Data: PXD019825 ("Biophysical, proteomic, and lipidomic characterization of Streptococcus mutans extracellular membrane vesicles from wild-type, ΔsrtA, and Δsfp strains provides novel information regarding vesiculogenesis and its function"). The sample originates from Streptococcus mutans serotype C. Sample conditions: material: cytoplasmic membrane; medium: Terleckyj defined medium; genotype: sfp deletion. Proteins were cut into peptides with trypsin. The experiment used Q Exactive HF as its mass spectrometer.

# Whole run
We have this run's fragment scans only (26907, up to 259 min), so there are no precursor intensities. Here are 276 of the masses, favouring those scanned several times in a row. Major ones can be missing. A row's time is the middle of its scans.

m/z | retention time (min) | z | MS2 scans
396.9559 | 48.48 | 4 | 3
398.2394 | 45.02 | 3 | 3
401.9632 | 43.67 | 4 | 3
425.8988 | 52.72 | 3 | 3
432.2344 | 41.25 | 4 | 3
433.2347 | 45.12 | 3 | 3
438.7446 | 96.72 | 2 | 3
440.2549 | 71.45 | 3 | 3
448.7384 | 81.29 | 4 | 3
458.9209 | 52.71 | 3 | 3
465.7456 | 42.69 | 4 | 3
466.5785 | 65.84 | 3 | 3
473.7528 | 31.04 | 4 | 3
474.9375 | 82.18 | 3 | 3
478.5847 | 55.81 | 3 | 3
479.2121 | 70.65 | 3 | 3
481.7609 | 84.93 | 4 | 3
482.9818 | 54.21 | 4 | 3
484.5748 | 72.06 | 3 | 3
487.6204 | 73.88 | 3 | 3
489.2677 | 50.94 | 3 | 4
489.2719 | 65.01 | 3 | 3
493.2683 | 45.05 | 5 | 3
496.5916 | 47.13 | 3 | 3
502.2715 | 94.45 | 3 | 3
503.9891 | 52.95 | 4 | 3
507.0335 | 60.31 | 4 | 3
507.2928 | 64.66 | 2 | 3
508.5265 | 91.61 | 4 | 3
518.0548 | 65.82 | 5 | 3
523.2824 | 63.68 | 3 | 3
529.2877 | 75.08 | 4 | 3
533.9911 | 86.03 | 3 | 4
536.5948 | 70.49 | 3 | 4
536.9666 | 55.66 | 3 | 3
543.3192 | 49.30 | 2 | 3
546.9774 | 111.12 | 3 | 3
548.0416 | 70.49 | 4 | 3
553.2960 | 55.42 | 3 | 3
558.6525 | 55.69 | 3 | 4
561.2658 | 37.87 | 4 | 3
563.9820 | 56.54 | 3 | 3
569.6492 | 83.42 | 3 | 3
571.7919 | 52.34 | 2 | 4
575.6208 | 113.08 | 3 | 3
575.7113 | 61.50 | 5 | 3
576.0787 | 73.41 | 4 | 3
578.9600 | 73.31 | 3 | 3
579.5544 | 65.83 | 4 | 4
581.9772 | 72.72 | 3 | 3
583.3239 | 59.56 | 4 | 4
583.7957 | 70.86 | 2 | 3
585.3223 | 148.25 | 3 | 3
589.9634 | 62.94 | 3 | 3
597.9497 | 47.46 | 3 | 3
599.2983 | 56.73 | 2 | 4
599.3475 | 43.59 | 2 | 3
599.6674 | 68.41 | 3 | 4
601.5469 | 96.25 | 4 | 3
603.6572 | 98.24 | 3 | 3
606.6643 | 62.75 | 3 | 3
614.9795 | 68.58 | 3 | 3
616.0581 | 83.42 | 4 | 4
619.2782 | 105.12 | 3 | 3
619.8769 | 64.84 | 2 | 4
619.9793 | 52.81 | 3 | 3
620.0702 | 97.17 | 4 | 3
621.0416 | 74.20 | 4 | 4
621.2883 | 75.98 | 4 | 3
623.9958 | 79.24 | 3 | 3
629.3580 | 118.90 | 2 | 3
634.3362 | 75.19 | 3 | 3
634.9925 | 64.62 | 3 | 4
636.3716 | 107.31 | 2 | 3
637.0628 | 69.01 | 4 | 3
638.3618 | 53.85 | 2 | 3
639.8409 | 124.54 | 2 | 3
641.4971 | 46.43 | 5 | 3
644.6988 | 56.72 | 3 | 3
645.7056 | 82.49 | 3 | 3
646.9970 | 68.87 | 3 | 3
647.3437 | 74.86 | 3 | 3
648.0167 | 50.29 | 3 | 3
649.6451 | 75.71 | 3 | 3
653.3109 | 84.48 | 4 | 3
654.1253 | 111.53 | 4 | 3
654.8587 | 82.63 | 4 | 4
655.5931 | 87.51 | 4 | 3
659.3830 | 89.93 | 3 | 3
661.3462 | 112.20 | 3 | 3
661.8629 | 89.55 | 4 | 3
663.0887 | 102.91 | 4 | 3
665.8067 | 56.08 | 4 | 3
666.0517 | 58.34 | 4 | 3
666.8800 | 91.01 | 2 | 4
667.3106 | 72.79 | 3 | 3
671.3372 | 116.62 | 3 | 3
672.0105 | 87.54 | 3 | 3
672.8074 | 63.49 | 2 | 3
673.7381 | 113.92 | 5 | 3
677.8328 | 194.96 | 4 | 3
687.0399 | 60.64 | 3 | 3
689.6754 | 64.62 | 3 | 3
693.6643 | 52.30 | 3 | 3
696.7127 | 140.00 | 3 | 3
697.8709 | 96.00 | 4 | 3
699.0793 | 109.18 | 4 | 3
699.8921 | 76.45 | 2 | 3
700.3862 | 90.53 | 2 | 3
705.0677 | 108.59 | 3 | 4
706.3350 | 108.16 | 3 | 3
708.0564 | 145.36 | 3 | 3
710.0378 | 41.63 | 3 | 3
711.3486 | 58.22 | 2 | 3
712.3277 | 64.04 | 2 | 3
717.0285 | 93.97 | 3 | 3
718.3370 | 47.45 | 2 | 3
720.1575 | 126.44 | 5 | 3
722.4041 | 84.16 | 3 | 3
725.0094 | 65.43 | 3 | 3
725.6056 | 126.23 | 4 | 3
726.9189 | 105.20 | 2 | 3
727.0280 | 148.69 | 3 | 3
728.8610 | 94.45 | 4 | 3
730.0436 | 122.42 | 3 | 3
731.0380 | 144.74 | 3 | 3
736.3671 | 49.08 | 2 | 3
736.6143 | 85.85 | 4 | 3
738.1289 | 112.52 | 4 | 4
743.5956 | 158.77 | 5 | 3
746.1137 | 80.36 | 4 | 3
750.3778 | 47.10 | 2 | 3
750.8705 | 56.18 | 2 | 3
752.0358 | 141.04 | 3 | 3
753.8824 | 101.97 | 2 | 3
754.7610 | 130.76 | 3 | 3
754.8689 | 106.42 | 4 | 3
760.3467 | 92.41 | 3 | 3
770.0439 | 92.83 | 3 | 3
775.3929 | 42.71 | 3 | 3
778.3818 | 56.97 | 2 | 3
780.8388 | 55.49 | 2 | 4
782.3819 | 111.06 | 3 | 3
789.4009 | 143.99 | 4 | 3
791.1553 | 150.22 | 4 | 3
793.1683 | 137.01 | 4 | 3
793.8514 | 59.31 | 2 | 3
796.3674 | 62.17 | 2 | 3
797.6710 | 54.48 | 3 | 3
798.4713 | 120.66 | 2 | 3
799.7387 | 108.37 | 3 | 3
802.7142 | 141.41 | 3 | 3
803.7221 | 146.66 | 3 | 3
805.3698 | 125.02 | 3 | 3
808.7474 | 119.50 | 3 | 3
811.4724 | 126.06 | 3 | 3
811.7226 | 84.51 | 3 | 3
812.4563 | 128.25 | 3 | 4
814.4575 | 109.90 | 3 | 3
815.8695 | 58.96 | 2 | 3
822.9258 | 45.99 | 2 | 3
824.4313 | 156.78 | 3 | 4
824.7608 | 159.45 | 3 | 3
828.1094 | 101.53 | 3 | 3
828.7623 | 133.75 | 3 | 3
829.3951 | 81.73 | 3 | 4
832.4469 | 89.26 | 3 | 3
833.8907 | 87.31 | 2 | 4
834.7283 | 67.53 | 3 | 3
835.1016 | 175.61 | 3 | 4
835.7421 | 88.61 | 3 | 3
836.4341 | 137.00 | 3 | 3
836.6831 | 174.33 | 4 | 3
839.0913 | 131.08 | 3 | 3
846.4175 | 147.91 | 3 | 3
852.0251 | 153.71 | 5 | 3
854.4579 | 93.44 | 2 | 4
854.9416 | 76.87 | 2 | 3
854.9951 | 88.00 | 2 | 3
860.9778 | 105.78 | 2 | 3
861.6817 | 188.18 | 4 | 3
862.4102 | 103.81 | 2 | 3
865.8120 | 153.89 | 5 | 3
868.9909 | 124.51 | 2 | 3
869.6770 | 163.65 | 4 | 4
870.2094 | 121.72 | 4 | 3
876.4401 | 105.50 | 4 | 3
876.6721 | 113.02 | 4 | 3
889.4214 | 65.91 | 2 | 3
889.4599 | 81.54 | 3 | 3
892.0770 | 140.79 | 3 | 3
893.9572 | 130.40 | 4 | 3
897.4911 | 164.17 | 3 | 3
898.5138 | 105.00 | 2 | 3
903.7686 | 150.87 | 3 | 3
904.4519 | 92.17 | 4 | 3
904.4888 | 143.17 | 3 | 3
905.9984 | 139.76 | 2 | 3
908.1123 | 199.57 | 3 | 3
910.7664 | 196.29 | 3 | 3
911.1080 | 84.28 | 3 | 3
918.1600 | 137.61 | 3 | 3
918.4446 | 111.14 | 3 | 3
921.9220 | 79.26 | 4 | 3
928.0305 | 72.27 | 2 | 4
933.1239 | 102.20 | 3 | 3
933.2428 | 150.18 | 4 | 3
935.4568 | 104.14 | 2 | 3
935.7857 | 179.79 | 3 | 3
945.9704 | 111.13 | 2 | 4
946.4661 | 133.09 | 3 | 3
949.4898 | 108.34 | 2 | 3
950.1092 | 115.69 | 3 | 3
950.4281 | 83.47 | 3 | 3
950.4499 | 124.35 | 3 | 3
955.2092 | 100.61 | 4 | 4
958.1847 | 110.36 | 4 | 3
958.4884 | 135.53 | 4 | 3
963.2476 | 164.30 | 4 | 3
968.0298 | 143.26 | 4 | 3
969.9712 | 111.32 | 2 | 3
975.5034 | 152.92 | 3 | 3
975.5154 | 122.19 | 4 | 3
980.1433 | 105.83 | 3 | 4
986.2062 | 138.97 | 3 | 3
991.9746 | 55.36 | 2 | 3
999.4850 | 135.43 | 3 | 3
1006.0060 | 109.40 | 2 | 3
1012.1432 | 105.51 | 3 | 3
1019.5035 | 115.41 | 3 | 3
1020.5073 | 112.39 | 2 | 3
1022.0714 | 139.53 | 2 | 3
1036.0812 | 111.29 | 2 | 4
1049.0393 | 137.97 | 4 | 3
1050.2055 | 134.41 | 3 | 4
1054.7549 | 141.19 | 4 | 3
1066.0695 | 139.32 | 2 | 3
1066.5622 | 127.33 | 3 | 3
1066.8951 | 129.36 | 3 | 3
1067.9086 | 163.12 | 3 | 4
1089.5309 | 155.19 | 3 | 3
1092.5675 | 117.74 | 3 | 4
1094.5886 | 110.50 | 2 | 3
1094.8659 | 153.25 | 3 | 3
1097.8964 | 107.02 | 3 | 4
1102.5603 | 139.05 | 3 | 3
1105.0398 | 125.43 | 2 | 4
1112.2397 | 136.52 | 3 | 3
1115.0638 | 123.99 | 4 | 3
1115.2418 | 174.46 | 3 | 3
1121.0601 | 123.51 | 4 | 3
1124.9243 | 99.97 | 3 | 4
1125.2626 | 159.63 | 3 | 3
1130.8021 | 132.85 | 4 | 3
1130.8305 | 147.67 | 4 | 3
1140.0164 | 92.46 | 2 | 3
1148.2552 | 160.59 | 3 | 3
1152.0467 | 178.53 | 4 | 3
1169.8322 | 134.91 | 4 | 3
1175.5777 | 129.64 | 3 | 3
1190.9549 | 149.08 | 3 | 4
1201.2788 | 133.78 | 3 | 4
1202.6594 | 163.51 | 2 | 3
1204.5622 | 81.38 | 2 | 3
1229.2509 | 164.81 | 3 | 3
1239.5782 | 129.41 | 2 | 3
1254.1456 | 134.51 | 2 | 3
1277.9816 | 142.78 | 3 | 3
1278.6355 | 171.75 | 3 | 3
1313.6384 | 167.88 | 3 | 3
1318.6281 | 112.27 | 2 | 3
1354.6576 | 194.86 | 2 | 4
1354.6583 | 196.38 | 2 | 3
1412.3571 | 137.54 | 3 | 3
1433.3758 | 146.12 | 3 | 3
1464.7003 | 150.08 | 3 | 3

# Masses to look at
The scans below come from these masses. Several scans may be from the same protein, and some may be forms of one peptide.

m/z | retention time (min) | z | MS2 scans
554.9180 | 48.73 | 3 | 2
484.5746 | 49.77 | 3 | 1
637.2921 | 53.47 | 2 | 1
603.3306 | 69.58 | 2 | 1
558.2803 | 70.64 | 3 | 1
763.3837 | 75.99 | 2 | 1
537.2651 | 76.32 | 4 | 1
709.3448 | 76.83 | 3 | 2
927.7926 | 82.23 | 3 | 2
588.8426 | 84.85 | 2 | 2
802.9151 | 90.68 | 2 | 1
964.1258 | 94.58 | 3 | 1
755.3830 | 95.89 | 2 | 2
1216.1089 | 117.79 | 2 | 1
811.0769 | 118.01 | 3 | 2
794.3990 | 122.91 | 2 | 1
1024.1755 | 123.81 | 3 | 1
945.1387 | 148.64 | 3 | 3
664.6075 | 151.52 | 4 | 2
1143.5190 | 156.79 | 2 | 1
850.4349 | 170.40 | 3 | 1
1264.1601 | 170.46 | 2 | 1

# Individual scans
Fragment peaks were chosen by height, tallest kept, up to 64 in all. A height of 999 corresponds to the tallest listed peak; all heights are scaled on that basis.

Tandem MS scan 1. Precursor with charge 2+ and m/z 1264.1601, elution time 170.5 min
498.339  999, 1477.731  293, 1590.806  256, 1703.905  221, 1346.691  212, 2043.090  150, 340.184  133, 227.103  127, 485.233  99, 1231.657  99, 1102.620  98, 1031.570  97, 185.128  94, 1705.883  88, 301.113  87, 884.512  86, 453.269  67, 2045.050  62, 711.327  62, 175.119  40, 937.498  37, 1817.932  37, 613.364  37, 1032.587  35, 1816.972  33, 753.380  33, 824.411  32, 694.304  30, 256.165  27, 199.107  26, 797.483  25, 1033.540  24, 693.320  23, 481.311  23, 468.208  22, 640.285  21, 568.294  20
Matched peaks: 175.119 is y1 | 498.339 is y4 | 613.364 is y5 | 797.483 is y7 | 884.512 is y8 | 1031.570 is y9 | 1102.620 is y10 | 1231.657 is y11 | 1346.691 is y12 | 1477.731 is y13 | 1590.806 is y14 | 1703.905 is y15 | 1816.972 is y16 | 2043.090 is y18 | 185.128 is b2 | 256.165 is b3 | 485.233 is b5 | 711.327 is b7 | 824.411 is b8 | 937.498 is b9 | 481.311 is y4-NH3 | 468.208 is b5-NH3 | 693.320 is b7-H2O | 694.304 is b7-NH3 | 1032.587 is b10-H2O | 1033.540 is b10-NH3 | 199.107 is internal PE-CO | 227.103 is internal PE | 301.113 is internal AND | 340.184 is internal PEI | 453.269 is internal PEIL
Top hit: ALANDPEILLMDEAFSALDPLIR (almost certain, 99%)

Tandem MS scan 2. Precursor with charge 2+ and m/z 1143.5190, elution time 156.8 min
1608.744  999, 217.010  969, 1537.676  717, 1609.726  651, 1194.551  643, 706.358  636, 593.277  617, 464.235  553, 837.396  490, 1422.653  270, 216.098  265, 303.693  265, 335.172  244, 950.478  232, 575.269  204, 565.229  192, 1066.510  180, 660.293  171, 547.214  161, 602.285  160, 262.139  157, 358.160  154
Matched peaks: 262.139 is y2 | 464.235 is y4 | 593.277 is y5 | 706.358 is y6 | 837.396 is y7 | 950.478 is y8 | 1194.551 is y10 | 1422.653 is y12 | 1537.676 is y13 | 1608.744 is y14 | 216.098 is b3 | 565.229 is b6 | 575.269 is y5-H2O | 547.214 is b6-H2O | 660.293 is b7-H2O | 358.160 is internal DIE
Top hit: TGGFSDLADDIEDLMLETTDK (almost certain, 99%)

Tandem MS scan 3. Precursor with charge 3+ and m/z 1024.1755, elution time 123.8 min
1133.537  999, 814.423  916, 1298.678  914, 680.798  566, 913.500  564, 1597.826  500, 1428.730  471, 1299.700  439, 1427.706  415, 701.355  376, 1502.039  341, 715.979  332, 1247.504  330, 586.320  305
Matched peaks: 586.320 is y4 | 701.355 is y5 | 814.423 is y6 | 913.500 is y7 | 1298.678 is y11 | 1427.706 is y12 | 1597.826 is y14 | 1247.504 is b11 | 680.798 is b12++
Top hit: TMEHFSTQNGNLLGLESANIVLDYYLK (highly likely, 90%)

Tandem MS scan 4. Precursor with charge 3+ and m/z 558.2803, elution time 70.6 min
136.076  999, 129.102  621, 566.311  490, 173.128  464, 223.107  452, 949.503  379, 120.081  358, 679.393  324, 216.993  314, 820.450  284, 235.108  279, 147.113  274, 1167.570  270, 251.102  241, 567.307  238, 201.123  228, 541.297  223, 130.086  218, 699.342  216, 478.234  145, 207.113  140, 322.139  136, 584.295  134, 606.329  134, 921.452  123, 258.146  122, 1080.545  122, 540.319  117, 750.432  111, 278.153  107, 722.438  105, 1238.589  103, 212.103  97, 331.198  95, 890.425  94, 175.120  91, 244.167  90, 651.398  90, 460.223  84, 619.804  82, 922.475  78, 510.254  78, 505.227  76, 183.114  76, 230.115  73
Matched peaks: 147.113 is y1 | 278.153 is y2 | 478.234 is y4 | 606.329 is y5 | 820.450 is y7 | 949.503 is y8 | 1080.545 is y9 | 1167.570 is y10 | 584.295 is y10++ | 1238.589 is y11 | 619.804 is y11++ | 201.123 is b2 | 129.102 is y1-H2O | 130.086 is y1-NH3 | 460.223 is y4-H2O | 183.114 is b2-H2O | 173.128 is a2 | 207.113 is internal YA-CO | 212.103 is internal AAS-H2O | 223.107 is internal SY-CO | 230.115 is internal AAS | 235.108 is internal YA | 251.102 is internal SY | 258.146 is internal KE | 322.139 is internal SYA | 136.076 is imm Y
Top hit: ISYAASMETIKEAMK (almost certain, 99%)

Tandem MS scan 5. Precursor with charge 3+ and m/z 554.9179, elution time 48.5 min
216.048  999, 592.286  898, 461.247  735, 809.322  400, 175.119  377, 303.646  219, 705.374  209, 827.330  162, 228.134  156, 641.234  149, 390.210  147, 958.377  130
Matched peaks: 175.119 is y1 | 390.210 is y3 | 461.247 is y4 | 592.286 is y5 | 705.374 is y6 | 641.234 is b5 | 827.330 is b7 | 958.377 is b8 | 809.322 is b7-H2O
Top hit: MHNEEVSMLMATNR (almost certain, 99%)

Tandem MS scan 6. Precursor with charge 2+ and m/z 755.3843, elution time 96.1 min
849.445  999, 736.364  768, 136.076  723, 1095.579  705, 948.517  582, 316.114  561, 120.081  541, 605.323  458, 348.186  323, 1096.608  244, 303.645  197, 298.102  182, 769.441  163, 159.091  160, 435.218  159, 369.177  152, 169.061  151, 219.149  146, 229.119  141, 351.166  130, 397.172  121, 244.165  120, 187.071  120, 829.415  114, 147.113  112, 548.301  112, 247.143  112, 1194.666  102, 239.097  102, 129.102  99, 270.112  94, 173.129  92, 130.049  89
Matched peaks: 147.113 is y1 | 348.186 is y4 | 435.218 is y5 | 548.301 is y6 | 605.323 is y7 | 736.364 is y8 | 849.445 is y9 | 948.517 is y10 | 1095.579 is y11 | 1194.666 is y12 | 187.071 is b2 | 316.114 is b3 | 129.102 is y1-H2O | 169.061 is b2-H2O | 298.102 is b3-H2O | 397.172 is b4-H2O | 219.149 is internal VF-CO | 229.119 is internal EV | 247.143 is internal VF | 120.081 is imm F
Top hit: EGEVFVIMGLSGSGK (almost certain, 99%)

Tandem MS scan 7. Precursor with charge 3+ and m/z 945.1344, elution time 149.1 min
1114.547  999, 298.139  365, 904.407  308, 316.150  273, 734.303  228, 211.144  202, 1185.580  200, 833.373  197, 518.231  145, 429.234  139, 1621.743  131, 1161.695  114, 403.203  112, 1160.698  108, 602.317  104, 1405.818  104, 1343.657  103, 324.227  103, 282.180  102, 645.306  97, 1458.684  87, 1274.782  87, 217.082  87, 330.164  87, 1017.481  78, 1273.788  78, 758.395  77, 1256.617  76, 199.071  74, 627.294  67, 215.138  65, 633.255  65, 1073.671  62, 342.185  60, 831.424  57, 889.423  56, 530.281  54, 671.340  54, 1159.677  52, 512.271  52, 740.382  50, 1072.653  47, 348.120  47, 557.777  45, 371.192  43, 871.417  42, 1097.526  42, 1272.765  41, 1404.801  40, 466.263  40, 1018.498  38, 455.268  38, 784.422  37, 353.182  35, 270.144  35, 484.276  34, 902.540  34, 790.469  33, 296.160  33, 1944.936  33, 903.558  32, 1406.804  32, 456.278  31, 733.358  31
Matched peaks: 403.203 is y3 | 518.231 is y4 | 633.255 is y5 | 734.303 is y6 | 833.373 is y7 | 904.407 is y8 | 1017.481 is y9 | 1114.547 is y10 | 557.777 is y10++ | 1185.580 is y11 | 1256.617 is y12 | 1343.657 is y13 | 1458.684 is y14 | 1621.743 is y15 | 1944.936 is y18 | 217.082 is b2 | 316.150 is b3 | 429.234 is b4 | 530.281 is b5 | 645.306 is b6 | 758.395 is b7 | 889.423 is b8 | 1097.526 is y10-NH3 | 199.071 is b2-H2O | 298.139 is b3-H2O | 512.271 is b5-H2O | 627.294 is b6-H2O | 740.382 is b7-H2O | 871.417 is b8-H2O | 211.144 is internal PL | 215.138 is internal IT | 282.180 is internal API | 324.227 is internal PLI | 330.164 is internal ITD | 342.185 is internal IMP | 455.268 is internal IMPL | 602.317 is internal PLIYD
Top hit: DTVITDIMPLIYDSAAPIAVTDDNNR (almost certain, 99%)

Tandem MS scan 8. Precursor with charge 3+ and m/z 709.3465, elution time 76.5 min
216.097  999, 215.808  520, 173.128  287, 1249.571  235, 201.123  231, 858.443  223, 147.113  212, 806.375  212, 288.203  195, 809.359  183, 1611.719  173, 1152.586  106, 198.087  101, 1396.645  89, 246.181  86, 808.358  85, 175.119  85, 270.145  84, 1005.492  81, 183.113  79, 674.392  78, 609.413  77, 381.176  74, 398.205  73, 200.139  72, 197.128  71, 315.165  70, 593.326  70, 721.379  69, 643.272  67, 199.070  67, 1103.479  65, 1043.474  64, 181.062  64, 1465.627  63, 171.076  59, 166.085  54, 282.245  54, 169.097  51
Matched peaks: 147.113 is y1 | 246.181 is y2 | 593.326 is y5 | 721.379 is y6 | 858.443 is y7 | 1249.571 is y10 | 1396.645 is y11 | 1611.719 is y13 | 806.375 is y13++ | 216.097 is b2 | 315.165 is b3 | 198.087 is b2-H2O | 199.070 is b2-NH3 | 398.205 is b4-H2O | 1103.479 is b10-H2O | 173.128 is internal VT-CO | 183.113 is internal VT-H2O | 201.123 is internal VT
Top hit: TNVTVTNFDEFHQEFAVK (almost certain, 99%)

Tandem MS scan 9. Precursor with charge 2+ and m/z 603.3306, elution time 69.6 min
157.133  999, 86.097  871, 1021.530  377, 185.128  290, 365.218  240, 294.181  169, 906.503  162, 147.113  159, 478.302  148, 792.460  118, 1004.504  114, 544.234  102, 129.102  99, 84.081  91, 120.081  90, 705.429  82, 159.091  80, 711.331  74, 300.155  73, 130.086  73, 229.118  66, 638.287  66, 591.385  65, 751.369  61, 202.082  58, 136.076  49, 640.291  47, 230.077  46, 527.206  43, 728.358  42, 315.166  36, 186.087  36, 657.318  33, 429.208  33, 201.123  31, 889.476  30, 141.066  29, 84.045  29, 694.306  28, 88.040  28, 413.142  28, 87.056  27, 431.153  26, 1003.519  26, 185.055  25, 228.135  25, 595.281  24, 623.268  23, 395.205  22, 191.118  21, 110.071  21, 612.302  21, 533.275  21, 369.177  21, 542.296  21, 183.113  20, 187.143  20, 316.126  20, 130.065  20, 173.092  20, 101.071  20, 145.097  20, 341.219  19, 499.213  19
Matched peaks: 147.113 is y1 | 294.181 is y2 | 365.218 is y3 | 478.302 is y4 | 591.385 is y5 | 705.429 is y6 | 792.460 is y7 | 906.503 is y8 | 1021.530 is y9 | 185.128 is b2 | 300.155 is b3 | 728.358 is b7 | 129.102 is y1-H2O | 130.086 is y1-NH3 | 889.476 is y8-NH3 | 1003.519 is y9-H2O | 1004.504 is y9-NH3 | 711.331 is b7-NH3 | 157.133 is a2 | 201.123 is internal LD-CO | 202.082 is internal NS | 228.135 is internal NL | 229.118 is internal LD | 230.077 is internal DN | 315.166 is internal SNL | 316.126 is internal NSN | 341.219 is internal NLL | 429.208 is internal NSNL | 431.153 is internal DNSN | 84.081 is imm K-NH3 | 86.097 is imm L/I | 87.056 is imm N | 88.040 is imm D | 120.081 is imm F
Top hit: ALDNSNLLAFK (almost certain, 99%)

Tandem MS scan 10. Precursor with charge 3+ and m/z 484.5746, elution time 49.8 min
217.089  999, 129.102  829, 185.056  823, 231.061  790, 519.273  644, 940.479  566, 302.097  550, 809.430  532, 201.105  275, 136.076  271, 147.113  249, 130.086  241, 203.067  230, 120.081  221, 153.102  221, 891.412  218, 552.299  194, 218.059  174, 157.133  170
Matched peaks: 147.113 is y1 | 552.299 is y4 | 809.430 is y6 | 940.479 is y7 | 519.273 is y8++ | 231.061 is b2 | 302.097 is b3 | 129.102 is y1-H2O | 130.086 is y1-NH3 | 203.067 is a2 | 136.076 is imm Y
Top hit: DDALPMKEEYIK (almost certain, 99%)

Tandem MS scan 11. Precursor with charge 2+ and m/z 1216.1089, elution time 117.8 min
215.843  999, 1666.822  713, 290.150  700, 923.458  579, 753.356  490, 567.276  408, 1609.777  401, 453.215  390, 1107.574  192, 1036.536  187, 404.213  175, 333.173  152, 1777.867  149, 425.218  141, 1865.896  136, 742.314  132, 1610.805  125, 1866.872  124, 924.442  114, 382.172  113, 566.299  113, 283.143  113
Matched peaks: 333.173 is y3 | 404.213 is y4 | 567.276 is y5 | 753.356 is y6 | 923.458 is y8 | 1036.536 is y9 | 1107.574 is y10 | 1609.777 is y14 | 1666.822 is y15 | 1865.896 is y17 | 290.150 is b3 | 453.215 is b4 | 566.299 is b5 | 1777.867 is y16-NH3 | 924.442 is y17-H2O++ | 425.218 is a4 | 382.172 is internal AFY
Top hit: AAFYLAQGPYNQALGLWYAGEK (almost certain, 99%)

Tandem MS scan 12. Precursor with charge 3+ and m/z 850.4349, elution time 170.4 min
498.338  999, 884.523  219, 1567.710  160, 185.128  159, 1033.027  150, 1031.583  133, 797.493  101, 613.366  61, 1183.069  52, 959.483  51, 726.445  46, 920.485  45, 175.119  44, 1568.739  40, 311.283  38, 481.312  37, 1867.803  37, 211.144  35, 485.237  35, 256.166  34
Against scan 1, the neutral mass is about 21.98 Da heavier. Shared peaks include scan 1's b3, b5, y1, y4, y5, y7, y8 and y9. Moved by the same mass: scan 1's b9 to 959.483.
Matched peaks: 175.119 is y1 | 498.338 is y4 | 613.366 is y5 | 726.445 is y6 | 797.493 is y7 | 884.523 is y8 | 1031.583 is y9 | 1033.027 is y18++ | 1183.069 is y21++ | 185.128 is b2 | 256.166 is b3 | 485.237 is b5 | 959.483 is b9 | 481.312 is y4-NH3 | 211.144 is internal PL
Top hit: ALANDPEILLMDEAFSALDPLIR with a sodium ion in place of a proton (+21.982 Da); the site is not settled (highly likely, 90%)

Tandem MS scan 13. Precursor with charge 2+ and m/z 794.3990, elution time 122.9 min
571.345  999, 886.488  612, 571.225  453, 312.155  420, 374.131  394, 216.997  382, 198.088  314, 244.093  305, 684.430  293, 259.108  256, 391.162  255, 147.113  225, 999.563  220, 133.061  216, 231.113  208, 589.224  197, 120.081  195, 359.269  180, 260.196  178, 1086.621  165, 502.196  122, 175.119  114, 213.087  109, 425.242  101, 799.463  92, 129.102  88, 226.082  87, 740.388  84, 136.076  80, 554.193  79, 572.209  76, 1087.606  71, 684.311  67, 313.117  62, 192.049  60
Matched peaks: 147.113 is y1 | 260.196 is y2 | 359.269 is y3 | 571.345 is y5 | 684.430 is y6 | 799.463 is y7 | 886.488 is y8 | 999.563 is y9 | 1086.621 is y10 | 259.108 is b2 | 374.131 is b3 | 502.196 is b4 | 589.224 is b5 | 129.102 is y1-H2O | 571.225 is b5-H2O | 572.209 is b5-NH3 | 684.311 is b6-H2O | 231.113 is a2 | 213.087 is internal PD | 244.093 is internal DQ | 312.155 is internal PDV | 391.162 is internal FDQ | 425.242 is internal IPDV | 120.081 is imm F
Top hit: [-17.0265]-QFDQSISDIPDVLK (almost certain, 99%)

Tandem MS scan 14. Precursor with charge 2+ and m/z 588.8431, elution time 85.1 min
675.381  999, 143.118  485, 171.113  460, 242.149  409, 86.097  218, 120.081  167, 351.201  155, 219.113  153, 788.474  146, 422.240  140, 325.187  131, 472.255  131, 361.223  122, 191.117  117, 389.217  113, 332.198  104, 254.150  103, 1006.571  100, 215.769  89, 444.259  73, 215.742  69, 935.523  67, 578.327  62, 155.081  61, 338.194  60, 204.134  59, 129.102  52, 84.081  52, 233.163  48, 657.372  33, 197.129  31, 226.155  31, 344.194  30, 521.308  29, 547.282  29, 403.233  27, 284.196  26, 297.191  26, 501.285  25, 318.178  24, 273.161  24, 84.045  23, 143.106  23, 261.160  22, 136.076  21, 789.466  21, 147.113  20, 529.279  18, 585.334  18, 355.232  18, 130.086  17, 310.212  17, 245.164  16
Matched peaks: 147.113 is y1 | 204.134 is y2 | 351.201 is y3 | 422.240 is y4 | 521.308 is y5 | 578.327 is y6 | 675.381 is y7 | 338.194 is y7++ | 1006.571 is y10 | 171.113 is b2 | 242.149 is b3 | 389.217 is b4 | 129.102 is y1-H2O | 130.086 is y1-NH3 | 143.118 is a2 | 361.223 is a4 | 155.081 is internal PG | 191.117 is internal AF-CO | 219.113 is internal AF | 233.163 is internal FI-CO | 254.150 is internal PGV | 261.160 is internal FI | 318.178 is internal VAF | 325.187 is internal PGVA | 332.198 is internal AFI | 472.255 is internal PGVAF | 529.279 is internal PGVAFG | 84.081 is imm K-NH3 | 86.097 is imm L/I | 120.081 is imm F
Top hit: AVAFIPGVAFGK (almost certain, 99%)

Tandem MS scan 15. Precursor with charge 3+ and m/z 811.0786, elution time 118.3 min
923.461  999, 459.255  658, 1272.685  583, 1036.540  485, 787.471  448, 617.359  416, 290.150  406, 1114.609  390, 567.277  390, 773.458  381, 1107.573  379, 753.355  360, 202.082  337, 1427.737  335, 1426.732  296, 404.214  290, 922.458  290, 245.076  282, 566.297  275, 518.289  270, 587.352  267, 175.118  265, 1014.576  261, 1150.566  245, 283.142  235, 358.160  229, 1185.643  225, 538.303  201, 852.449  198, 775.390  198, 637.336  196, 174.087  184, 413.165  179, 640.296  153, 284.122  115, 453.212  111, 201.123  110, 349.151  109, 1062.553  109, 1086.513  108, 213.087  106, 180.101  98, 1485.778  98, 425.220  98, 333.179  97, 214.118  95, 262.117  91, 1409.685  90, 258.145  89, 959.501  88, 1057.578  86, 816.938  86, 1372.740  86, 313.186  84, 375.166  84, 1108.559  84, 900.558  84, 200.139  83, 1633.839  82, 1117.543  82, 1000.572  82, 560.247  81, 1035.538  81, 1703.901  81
The same neutral mass as scan 11, at another charge and at about the same time. Shared peaks include scan 11's b5, y3, y4, y5, y6, y8, y9 and y10.
Matched peaks: 333.179 is y3 | 404.214 is y4 | 567.277 is y5 | 753.355 is y6 | 923.461 is y8 | 1036.540 is y9 | 1107.573 is y10 | 290.150 is b3 | 453.212 is b4 | 566.297 is b5 | 637.336 is b6 | 258.145 is y2-H2O | 425.220 is a4 | 538.303 is a5 | 283.142 is internal QGP | 313.186 is internal LAQ | 375.166 is internal PYN
Top hit: AAFYLAQGPYNQALGLWYAGEK (highly likely, 90%)

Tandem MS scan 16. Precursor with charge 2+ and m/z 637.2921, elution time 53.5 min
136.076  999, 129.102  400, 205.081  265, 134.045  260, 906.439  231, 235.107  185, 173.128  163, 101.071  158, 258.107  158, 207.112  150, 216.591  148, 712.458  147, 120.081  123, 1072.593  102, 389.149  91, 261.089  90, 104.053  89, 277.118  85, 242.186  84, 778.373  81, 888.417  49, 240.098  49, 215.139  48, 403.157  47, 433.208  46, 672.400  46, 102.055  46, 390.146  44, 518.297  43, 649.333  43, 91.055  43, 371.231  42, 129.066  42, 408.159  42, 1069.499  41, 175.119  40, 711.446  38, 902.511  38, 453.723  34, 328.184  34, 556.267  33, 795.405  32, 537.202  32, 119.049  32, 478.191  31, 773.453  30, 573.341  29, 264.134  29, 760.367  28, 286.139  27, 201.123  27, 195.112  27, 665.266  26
Matched peaks: 134.045 is y1 | 205.081 is y2 | 242.186 is b2 | 371.231 is b3 | 518.297 is b4 | 649.333 is b5 | 778.373 is b6 | 906.439 is b7 | 453.723 is b7++ | 1069.499 is b8 | 478.191 is y4-H2O | 760.367 is b6-H2O | 207.112 is internal YA-CO | 235.107 is internal YA | 240.098 is internal EQ-H2O | 258.107 is internal EQ | 261.089 is internal ME | 277.118 is internal EF | 389.149 is internal MEQ | 390.146 is internal EFM-H2O | 408.159 is internal EFM | 537.202 is internal EFME | 101.071 is imm Q | 102.055 is imm E | 104.053 is imm M | 120.081 is imm F | 136.076 is imm Y
Top hit: LKEFMEQYAD (almost certain, 99%)

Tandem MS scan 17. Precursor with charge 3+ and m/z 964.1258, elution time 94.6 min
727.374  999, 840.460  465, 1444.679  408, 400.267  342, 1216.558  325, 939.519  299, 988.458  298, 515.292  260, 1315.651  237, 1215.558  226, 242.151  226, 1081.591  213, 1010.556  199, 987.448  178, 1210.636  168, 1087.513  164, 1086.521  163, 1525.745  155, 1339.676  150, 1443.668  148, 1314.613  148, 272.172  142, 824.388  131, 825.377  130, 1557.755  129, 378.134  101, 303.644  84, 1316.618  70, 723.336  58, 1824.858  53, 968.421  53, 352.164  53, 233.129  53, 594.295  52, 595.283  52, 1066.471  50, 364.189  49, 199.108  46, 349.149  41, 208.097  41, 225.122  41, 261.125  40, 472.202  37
Matched peaks: 272.172 is y2 | 400.267 is y3 | 515.292 is y4 | 727.374 is y6 | 364.189 is y6++ | 840.460 is y7 | 939.519 is y8 | 1010.556 is y9 | 1081.591 is y10 | 1210.636 is y11 | 1339.676 is y12 | 1525.745 is y13 | 1824.858 is y16 | 242.151 is b2 | 472.202 is b4 | 1066.471 is b9 | 1316.618 is y23-NH3++ | 225.122 is b2-NH3 | 349.149 is internal YNA
Top hit: LQDDFYNAVNGQWEEAAVIPDDKPR (almost certain, 99%)
Further peaks fit a co-eluting peptide: GNPTLEVEVYTESGAFGR/2 at m/z 963.47, with 594.295 is y6 | 723.336 is y7 | 824.388 is y8 | 987.448 is y9 | 1086.521 is y10 | 1215.558 is y11 | 1443.668 is y13

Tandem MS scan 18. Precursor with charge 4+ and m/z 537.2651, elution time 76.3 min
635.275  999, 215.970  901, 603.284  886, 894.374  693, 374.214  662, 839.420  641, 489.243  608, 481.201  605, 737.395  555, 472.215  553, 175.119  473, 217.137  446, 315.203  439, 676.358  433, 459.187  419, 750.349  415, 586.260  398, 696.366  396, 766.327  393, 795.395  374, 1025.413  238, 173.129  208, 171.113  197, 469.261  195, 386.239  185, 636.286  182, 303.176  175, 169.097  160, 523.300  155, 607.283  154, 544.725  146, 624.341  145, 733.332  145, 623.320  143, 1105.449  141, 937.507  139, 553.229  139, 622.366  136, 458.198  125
Matched peaks: 315.203 is y3 | 386.239 is y4 | 523.300 is y5 | 622.366 is y6 | 737.395 is y7 | 937.507 is y9 | 469.261 is y9++ | 472.215 is b4 | 635.275 is b5 | 766.327 is b6 | 894.374 is b7 | 1025.413 is b8 | 303.176 is y6-NH3++ | 607.283 is a5
Top hit: ARDEYMQMLASIDVHAPAK (almost certain, 99%)

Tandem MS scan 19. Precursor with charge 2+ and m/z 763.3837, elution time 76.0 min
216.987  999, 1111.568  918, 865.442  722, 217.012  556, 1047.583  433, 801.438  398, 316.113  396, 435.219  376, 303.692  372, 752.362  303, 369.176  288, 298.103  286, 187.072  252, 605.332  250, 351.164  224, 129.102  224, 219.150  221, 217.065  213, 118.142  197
Compared with scan 6, the neutral mass is about 16.00 Da heavier. Recurring here: that scan's b2, b3, y5 and y7. Moved by the same mass: scan 6's y8 to 752.362, y9 to 865.442, y11 to 1111.568.
Matched peaks: 435.219 is y5 | 605.332 is y7 | 752.362 is y8 | 865.442 is y9 | 1111.568 is y11 | 187.072 is b2 | 316.113 is b3 | 129.102 is y1-H2O | 1047.583 is y11-CH4SO | 298.103 is b3-H2O
Top hit: EGEVFVIM[+15.9949]GLSGSGK (almost certain, 99%)

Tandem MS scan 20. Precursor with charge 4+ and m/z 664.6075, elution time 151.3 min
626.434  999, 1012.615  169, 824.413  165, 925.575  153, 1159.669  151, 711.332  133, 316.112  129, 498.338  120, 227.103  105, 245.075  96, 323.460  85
Compared with scan 1, the neutral mass is about 128.10 Da heavier. The peaks in common include scan 1's b7 and b8. Shifted by that mass: scan 1's y4 to 626.434 (y5 here), y7 to 925.575 (y8 here), y8 to 1012.615 (y9 here), y9 to 1159.669 (y10 here).
Matched peaks: 626.434 is y5 | 925.575 is y8 | 1012.615 is y9 | 1159.669 is y10 | 711.332 is b7 | 824.413 is b8 | 227.103 is internal PE | 245.075 is internal DE | 316.112 is internal DEA
Top hit: ALANDPEILLMDEAFSALDPLIRK (highly likely, 90%)

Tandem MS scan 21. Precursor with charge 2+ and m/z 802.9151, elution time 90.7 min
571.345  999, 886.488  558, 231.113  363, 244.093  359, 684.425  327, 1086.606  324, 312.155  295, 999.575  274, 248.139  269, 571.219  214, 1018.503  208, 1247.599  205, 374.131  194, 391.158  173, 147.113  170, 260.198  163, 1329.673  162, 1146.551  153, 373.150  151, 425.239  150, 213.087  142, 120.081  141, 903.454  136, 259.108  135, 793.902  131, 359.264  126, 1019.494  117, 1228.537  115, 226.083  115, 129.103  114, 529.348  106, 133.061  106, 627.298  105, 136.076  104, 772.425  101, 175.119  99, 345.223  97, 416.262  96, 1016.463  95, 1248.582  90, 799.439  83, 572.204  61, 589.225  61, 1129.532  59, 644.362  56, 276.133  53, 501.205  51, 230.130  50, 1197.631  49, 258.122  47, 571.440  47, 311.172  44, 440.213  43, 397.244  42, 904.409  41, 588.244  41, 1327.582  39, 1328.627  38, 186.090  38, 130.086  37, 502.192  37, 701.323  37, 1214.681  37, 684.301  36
Against scan 13, the neutral mass is about 17.03 Da heavier. Recurring here: scan 13's y1, y2, y3, y5, y6, y8, y9 and y10. Moved by the same mass: that scan's b2 to 276.133, b3 to 391.158.
Matched peaks: 147.113 is y1 | 260.198 is y2 | 359.264 is y3 | 571.345 is y5 | 684.425 is y6 | 886.488 is y8 | 999.575 is y9 | 1086.606 is y10 | 1214.681 is y11 | 1329.673 is y12 | 276.133 is b2 | 391.158 is b3 | 129.103 is y1-H2O | 130.086 is y1-NH3 | 1197.631 is y11-NH3 | 258.122 is b2-H2O | 259.108 is b2-NH3 | 373.150 is b3-H2O | 374.131 is b3-NH3 | 501.205 is b4-H2O | 502.192 is b4-NH3 | 588.244 is b5-H2O | 589.225 is b5-NH3 | 701.323 is b6-H2O | 1016.463 is b9-H2O | 1228.537 is b11-H2O | 248.139 is a2 | 793.902 is p-H2O++ | 213.087 is internal PD | 312.155 is internal PDV | 425.239 is internal IPDV | 120.081 is imm F
Top hit: QFDQSISDIPDVLK (almost certain, 99%)
Further peaks fit a co-eluting peptide: ENLTQDMQDIAGLR/2 at m/z 802.39, with 175.119 is y1 | 244.093 is b2 | 345.223 is y3 | 416.262 is y4 | 529.348 is y5 | 1018.503 is y9 | 1146.551 is y10 | 1247.599 is y11

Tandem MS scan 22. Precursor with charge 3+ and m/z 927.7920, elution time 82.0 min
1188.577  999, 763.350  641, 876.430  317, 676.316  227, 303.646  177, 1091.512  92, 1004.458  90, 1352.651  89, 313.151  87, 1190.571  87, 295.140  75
Matched peaks: 676.316 is y6 | 763.350 is y7 | 876.430 is y8 | 1091.512 is y10 | 1188.577 is y11 | 295.140 is internal PSQ-H2O | 313.151 is internal PSQ
Top hit: ALDNSNLLAFKDQYPSQLSGGMQQR (about even, 60%) or none of these (about even, 40%)

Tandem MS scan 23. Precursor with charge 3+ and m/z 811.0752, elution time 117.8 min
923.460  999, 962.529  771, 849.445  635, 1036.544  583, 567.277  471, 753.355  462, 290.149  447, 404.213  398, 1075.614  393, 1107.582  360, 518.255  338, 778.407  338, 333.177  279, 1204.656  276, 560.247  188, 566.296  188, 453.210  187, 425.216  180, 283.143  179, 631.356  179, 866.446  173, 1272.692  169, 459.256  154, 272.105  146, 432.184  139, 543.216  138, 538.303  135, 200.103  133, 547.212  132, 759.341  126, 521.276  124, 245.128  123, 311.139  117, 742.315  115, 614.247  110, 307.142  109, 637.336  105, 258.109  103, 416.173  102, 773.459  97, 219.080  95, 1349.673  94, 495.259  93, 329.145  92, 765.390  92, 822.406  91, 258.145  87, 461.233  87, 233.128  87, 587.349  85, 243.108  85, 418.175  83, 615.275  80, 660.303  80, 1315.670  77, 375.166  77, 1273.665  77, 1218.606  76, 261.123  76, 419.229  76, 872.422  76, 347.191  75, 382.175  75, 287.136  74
Same neutral mass as scan 11, at another charge and at about the same time. Recurring here: scan 11's b5, y3, y4, y5, y6, y8, y9 and y10.
Matched peaks: 333.177 is y3 | 404.213 is y4 | 567.277 is y5 | 753.355 is y6 | 866.446 is y7 | 923.460 is y8 | 1036.544 is y9 | 1107.582 is y10 | 1349.673 is y12 | 290.149 is b3 | 453.210 is b4 | 566.296 is b5 | 637.336 is b6 | 765.390 is b7 | 822.406 is b8 | 258.145 is y2-H2O | 1218.606 is y11-NH3 | 425.216 is a4 | 538.303 is a5 | 200.103 is internal AQ | 233.128 is internal PY-CO | 243.108 is internal NQ | 258.109 is internal AGE | 261.123 is internal PY | 283.143 is internal FY-CO | 311.139 is internal FY | 375.166 is internal PYN | 382.175 is internal AFY | 432.184 is internal GPYN | 495.259 is internal AFYL
Top hit: AAFYLAQGPYNQALGLWYAGEK (almost certain, 99%)

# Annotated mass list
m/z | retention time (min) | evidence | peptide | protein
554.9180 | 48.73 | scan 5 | MHNEEVSMLMATNR | Quaternary amine transport ATP-binding protein (A0AAX1K3U8)
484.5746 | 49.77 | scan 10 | DDALPMKEEYIK | Aminotransferase (Q8DWM1)
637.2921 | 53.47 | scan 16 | LKEFMEQYAD | Aminotransferase (Q8DWM1)
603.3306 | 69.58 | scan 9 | ALDNSNLLAFK | Quaternary amine transport ATP-binding protein (A0AAX1K3U8)
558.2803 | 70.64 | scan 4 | ISYAASMETIKEAMK | Aminotransferase (Q8DWM1)
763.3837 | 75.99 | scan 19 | EGEVFVIM[+15.9949]GLSGSGK | Quaternary amine transport ATP-binding protein (A0AAX1K3U8)
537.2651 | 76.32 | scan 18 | ARDEYMQMLASIDVHAPAK | Endopeptidase (A0AAX1K123)
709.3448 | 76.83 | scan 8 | TNVTVTNFDEFHQEFAVK | Endopeptidase (A0AAX1K123)
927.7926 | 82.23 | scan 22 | ALDNSNLLAFKDQYPSQLSGGMQQR (uncertain) | Quaternary amine transport ATP-binding protein (A0AAX1K3U8), if the peptide is right
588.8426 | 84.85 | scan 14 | AVAFIPGVAFGK | Aminotransferase (Q8DWM1)
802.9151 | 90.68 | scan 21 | QFDQSISDIPDVLK | Aminotransferase (Q8DWM1)
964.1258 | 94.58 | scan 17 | LQDDFYNAVNGQWEEAAVIPDDKPR | Endopeptidase (A0AAX1K123)
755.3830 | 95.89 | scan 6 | EGEVFVIMGLSGSGK | Quaternary amine transport ATP-binding protein (A0AAX1K3U8)
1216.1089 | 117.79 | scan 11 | AAFYLAQGPYNQALGLWYAGEK | Endopeptidase (A0AAX1K123)
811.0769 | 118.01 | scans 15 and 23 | AAFYLAQGPYNQALGLWYAGEK | Endopeptidase (A0AAX1K123)
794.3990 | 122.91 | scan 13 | [-17.0265]-QFDQSISDIPDVLK | Aminotransferase (Q8DWM1)
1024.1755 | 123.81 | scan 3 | TMEHFSTQNGNLLGLESANIVLDYYLK | Aminotransferase (Q8DVT9)
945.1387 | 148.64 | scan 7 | DTVITDIMPLIYDSAAPIAVTDDNNR | Quaternary amine transport ATP-binding protein (A0AAX1K3U8)
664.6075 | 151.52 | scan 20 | ALANDPEILLMDEAFSALDPLIRK | Quaternary amine transport ATP-binding protein (A0AAX1K3U8)
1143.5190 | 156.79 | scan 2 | TGGFSDLADDIEDLMLETTDK | Endopeptidase (A0AAX1K123)
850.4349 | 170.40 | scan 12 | ALANDPEILLMDEAFSALDPLIR with a sodium ion in place of a proton (+21.982 Da) (unlocalised) | Quaternary amine transport ATP-binding protein (A0AAX1K3U8)
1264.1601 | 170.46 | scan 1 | ALANDPEILLMDEAFSALDPLIR | Quaternary amine transport ATP-binding protein (A0AAX1K3U8)

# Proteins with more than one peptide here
- Scans 1, 5, 6, 7, 9, 12, 19 and 20: 6 peptides of Quaternary amine transport ATP-binding protein (IGS65_002935, A0AAX1K3U8). These scans cover residues 52-66, 147-157, 177-200, 299-312 and 349-374 of its 402 residues. Scan 22 may belong here too.
- Scans 2, 8, 11, 15, 17, 18 and 23: 5 peptides of Endopeptidase (IGS65_006990, A0AAX1K123). These scans cover residues 4-49, 311-332, 577-595 and 598-615 of its 631 residues.
- Scans 4, 10, 13, 14, 16 and 21: 5 peptides of Aminotransferase (SMU_24, Q8DWM1). These scans cover residues 21-34, 287-298, 347-358, 366-380 and 382-391 of its 391 residues.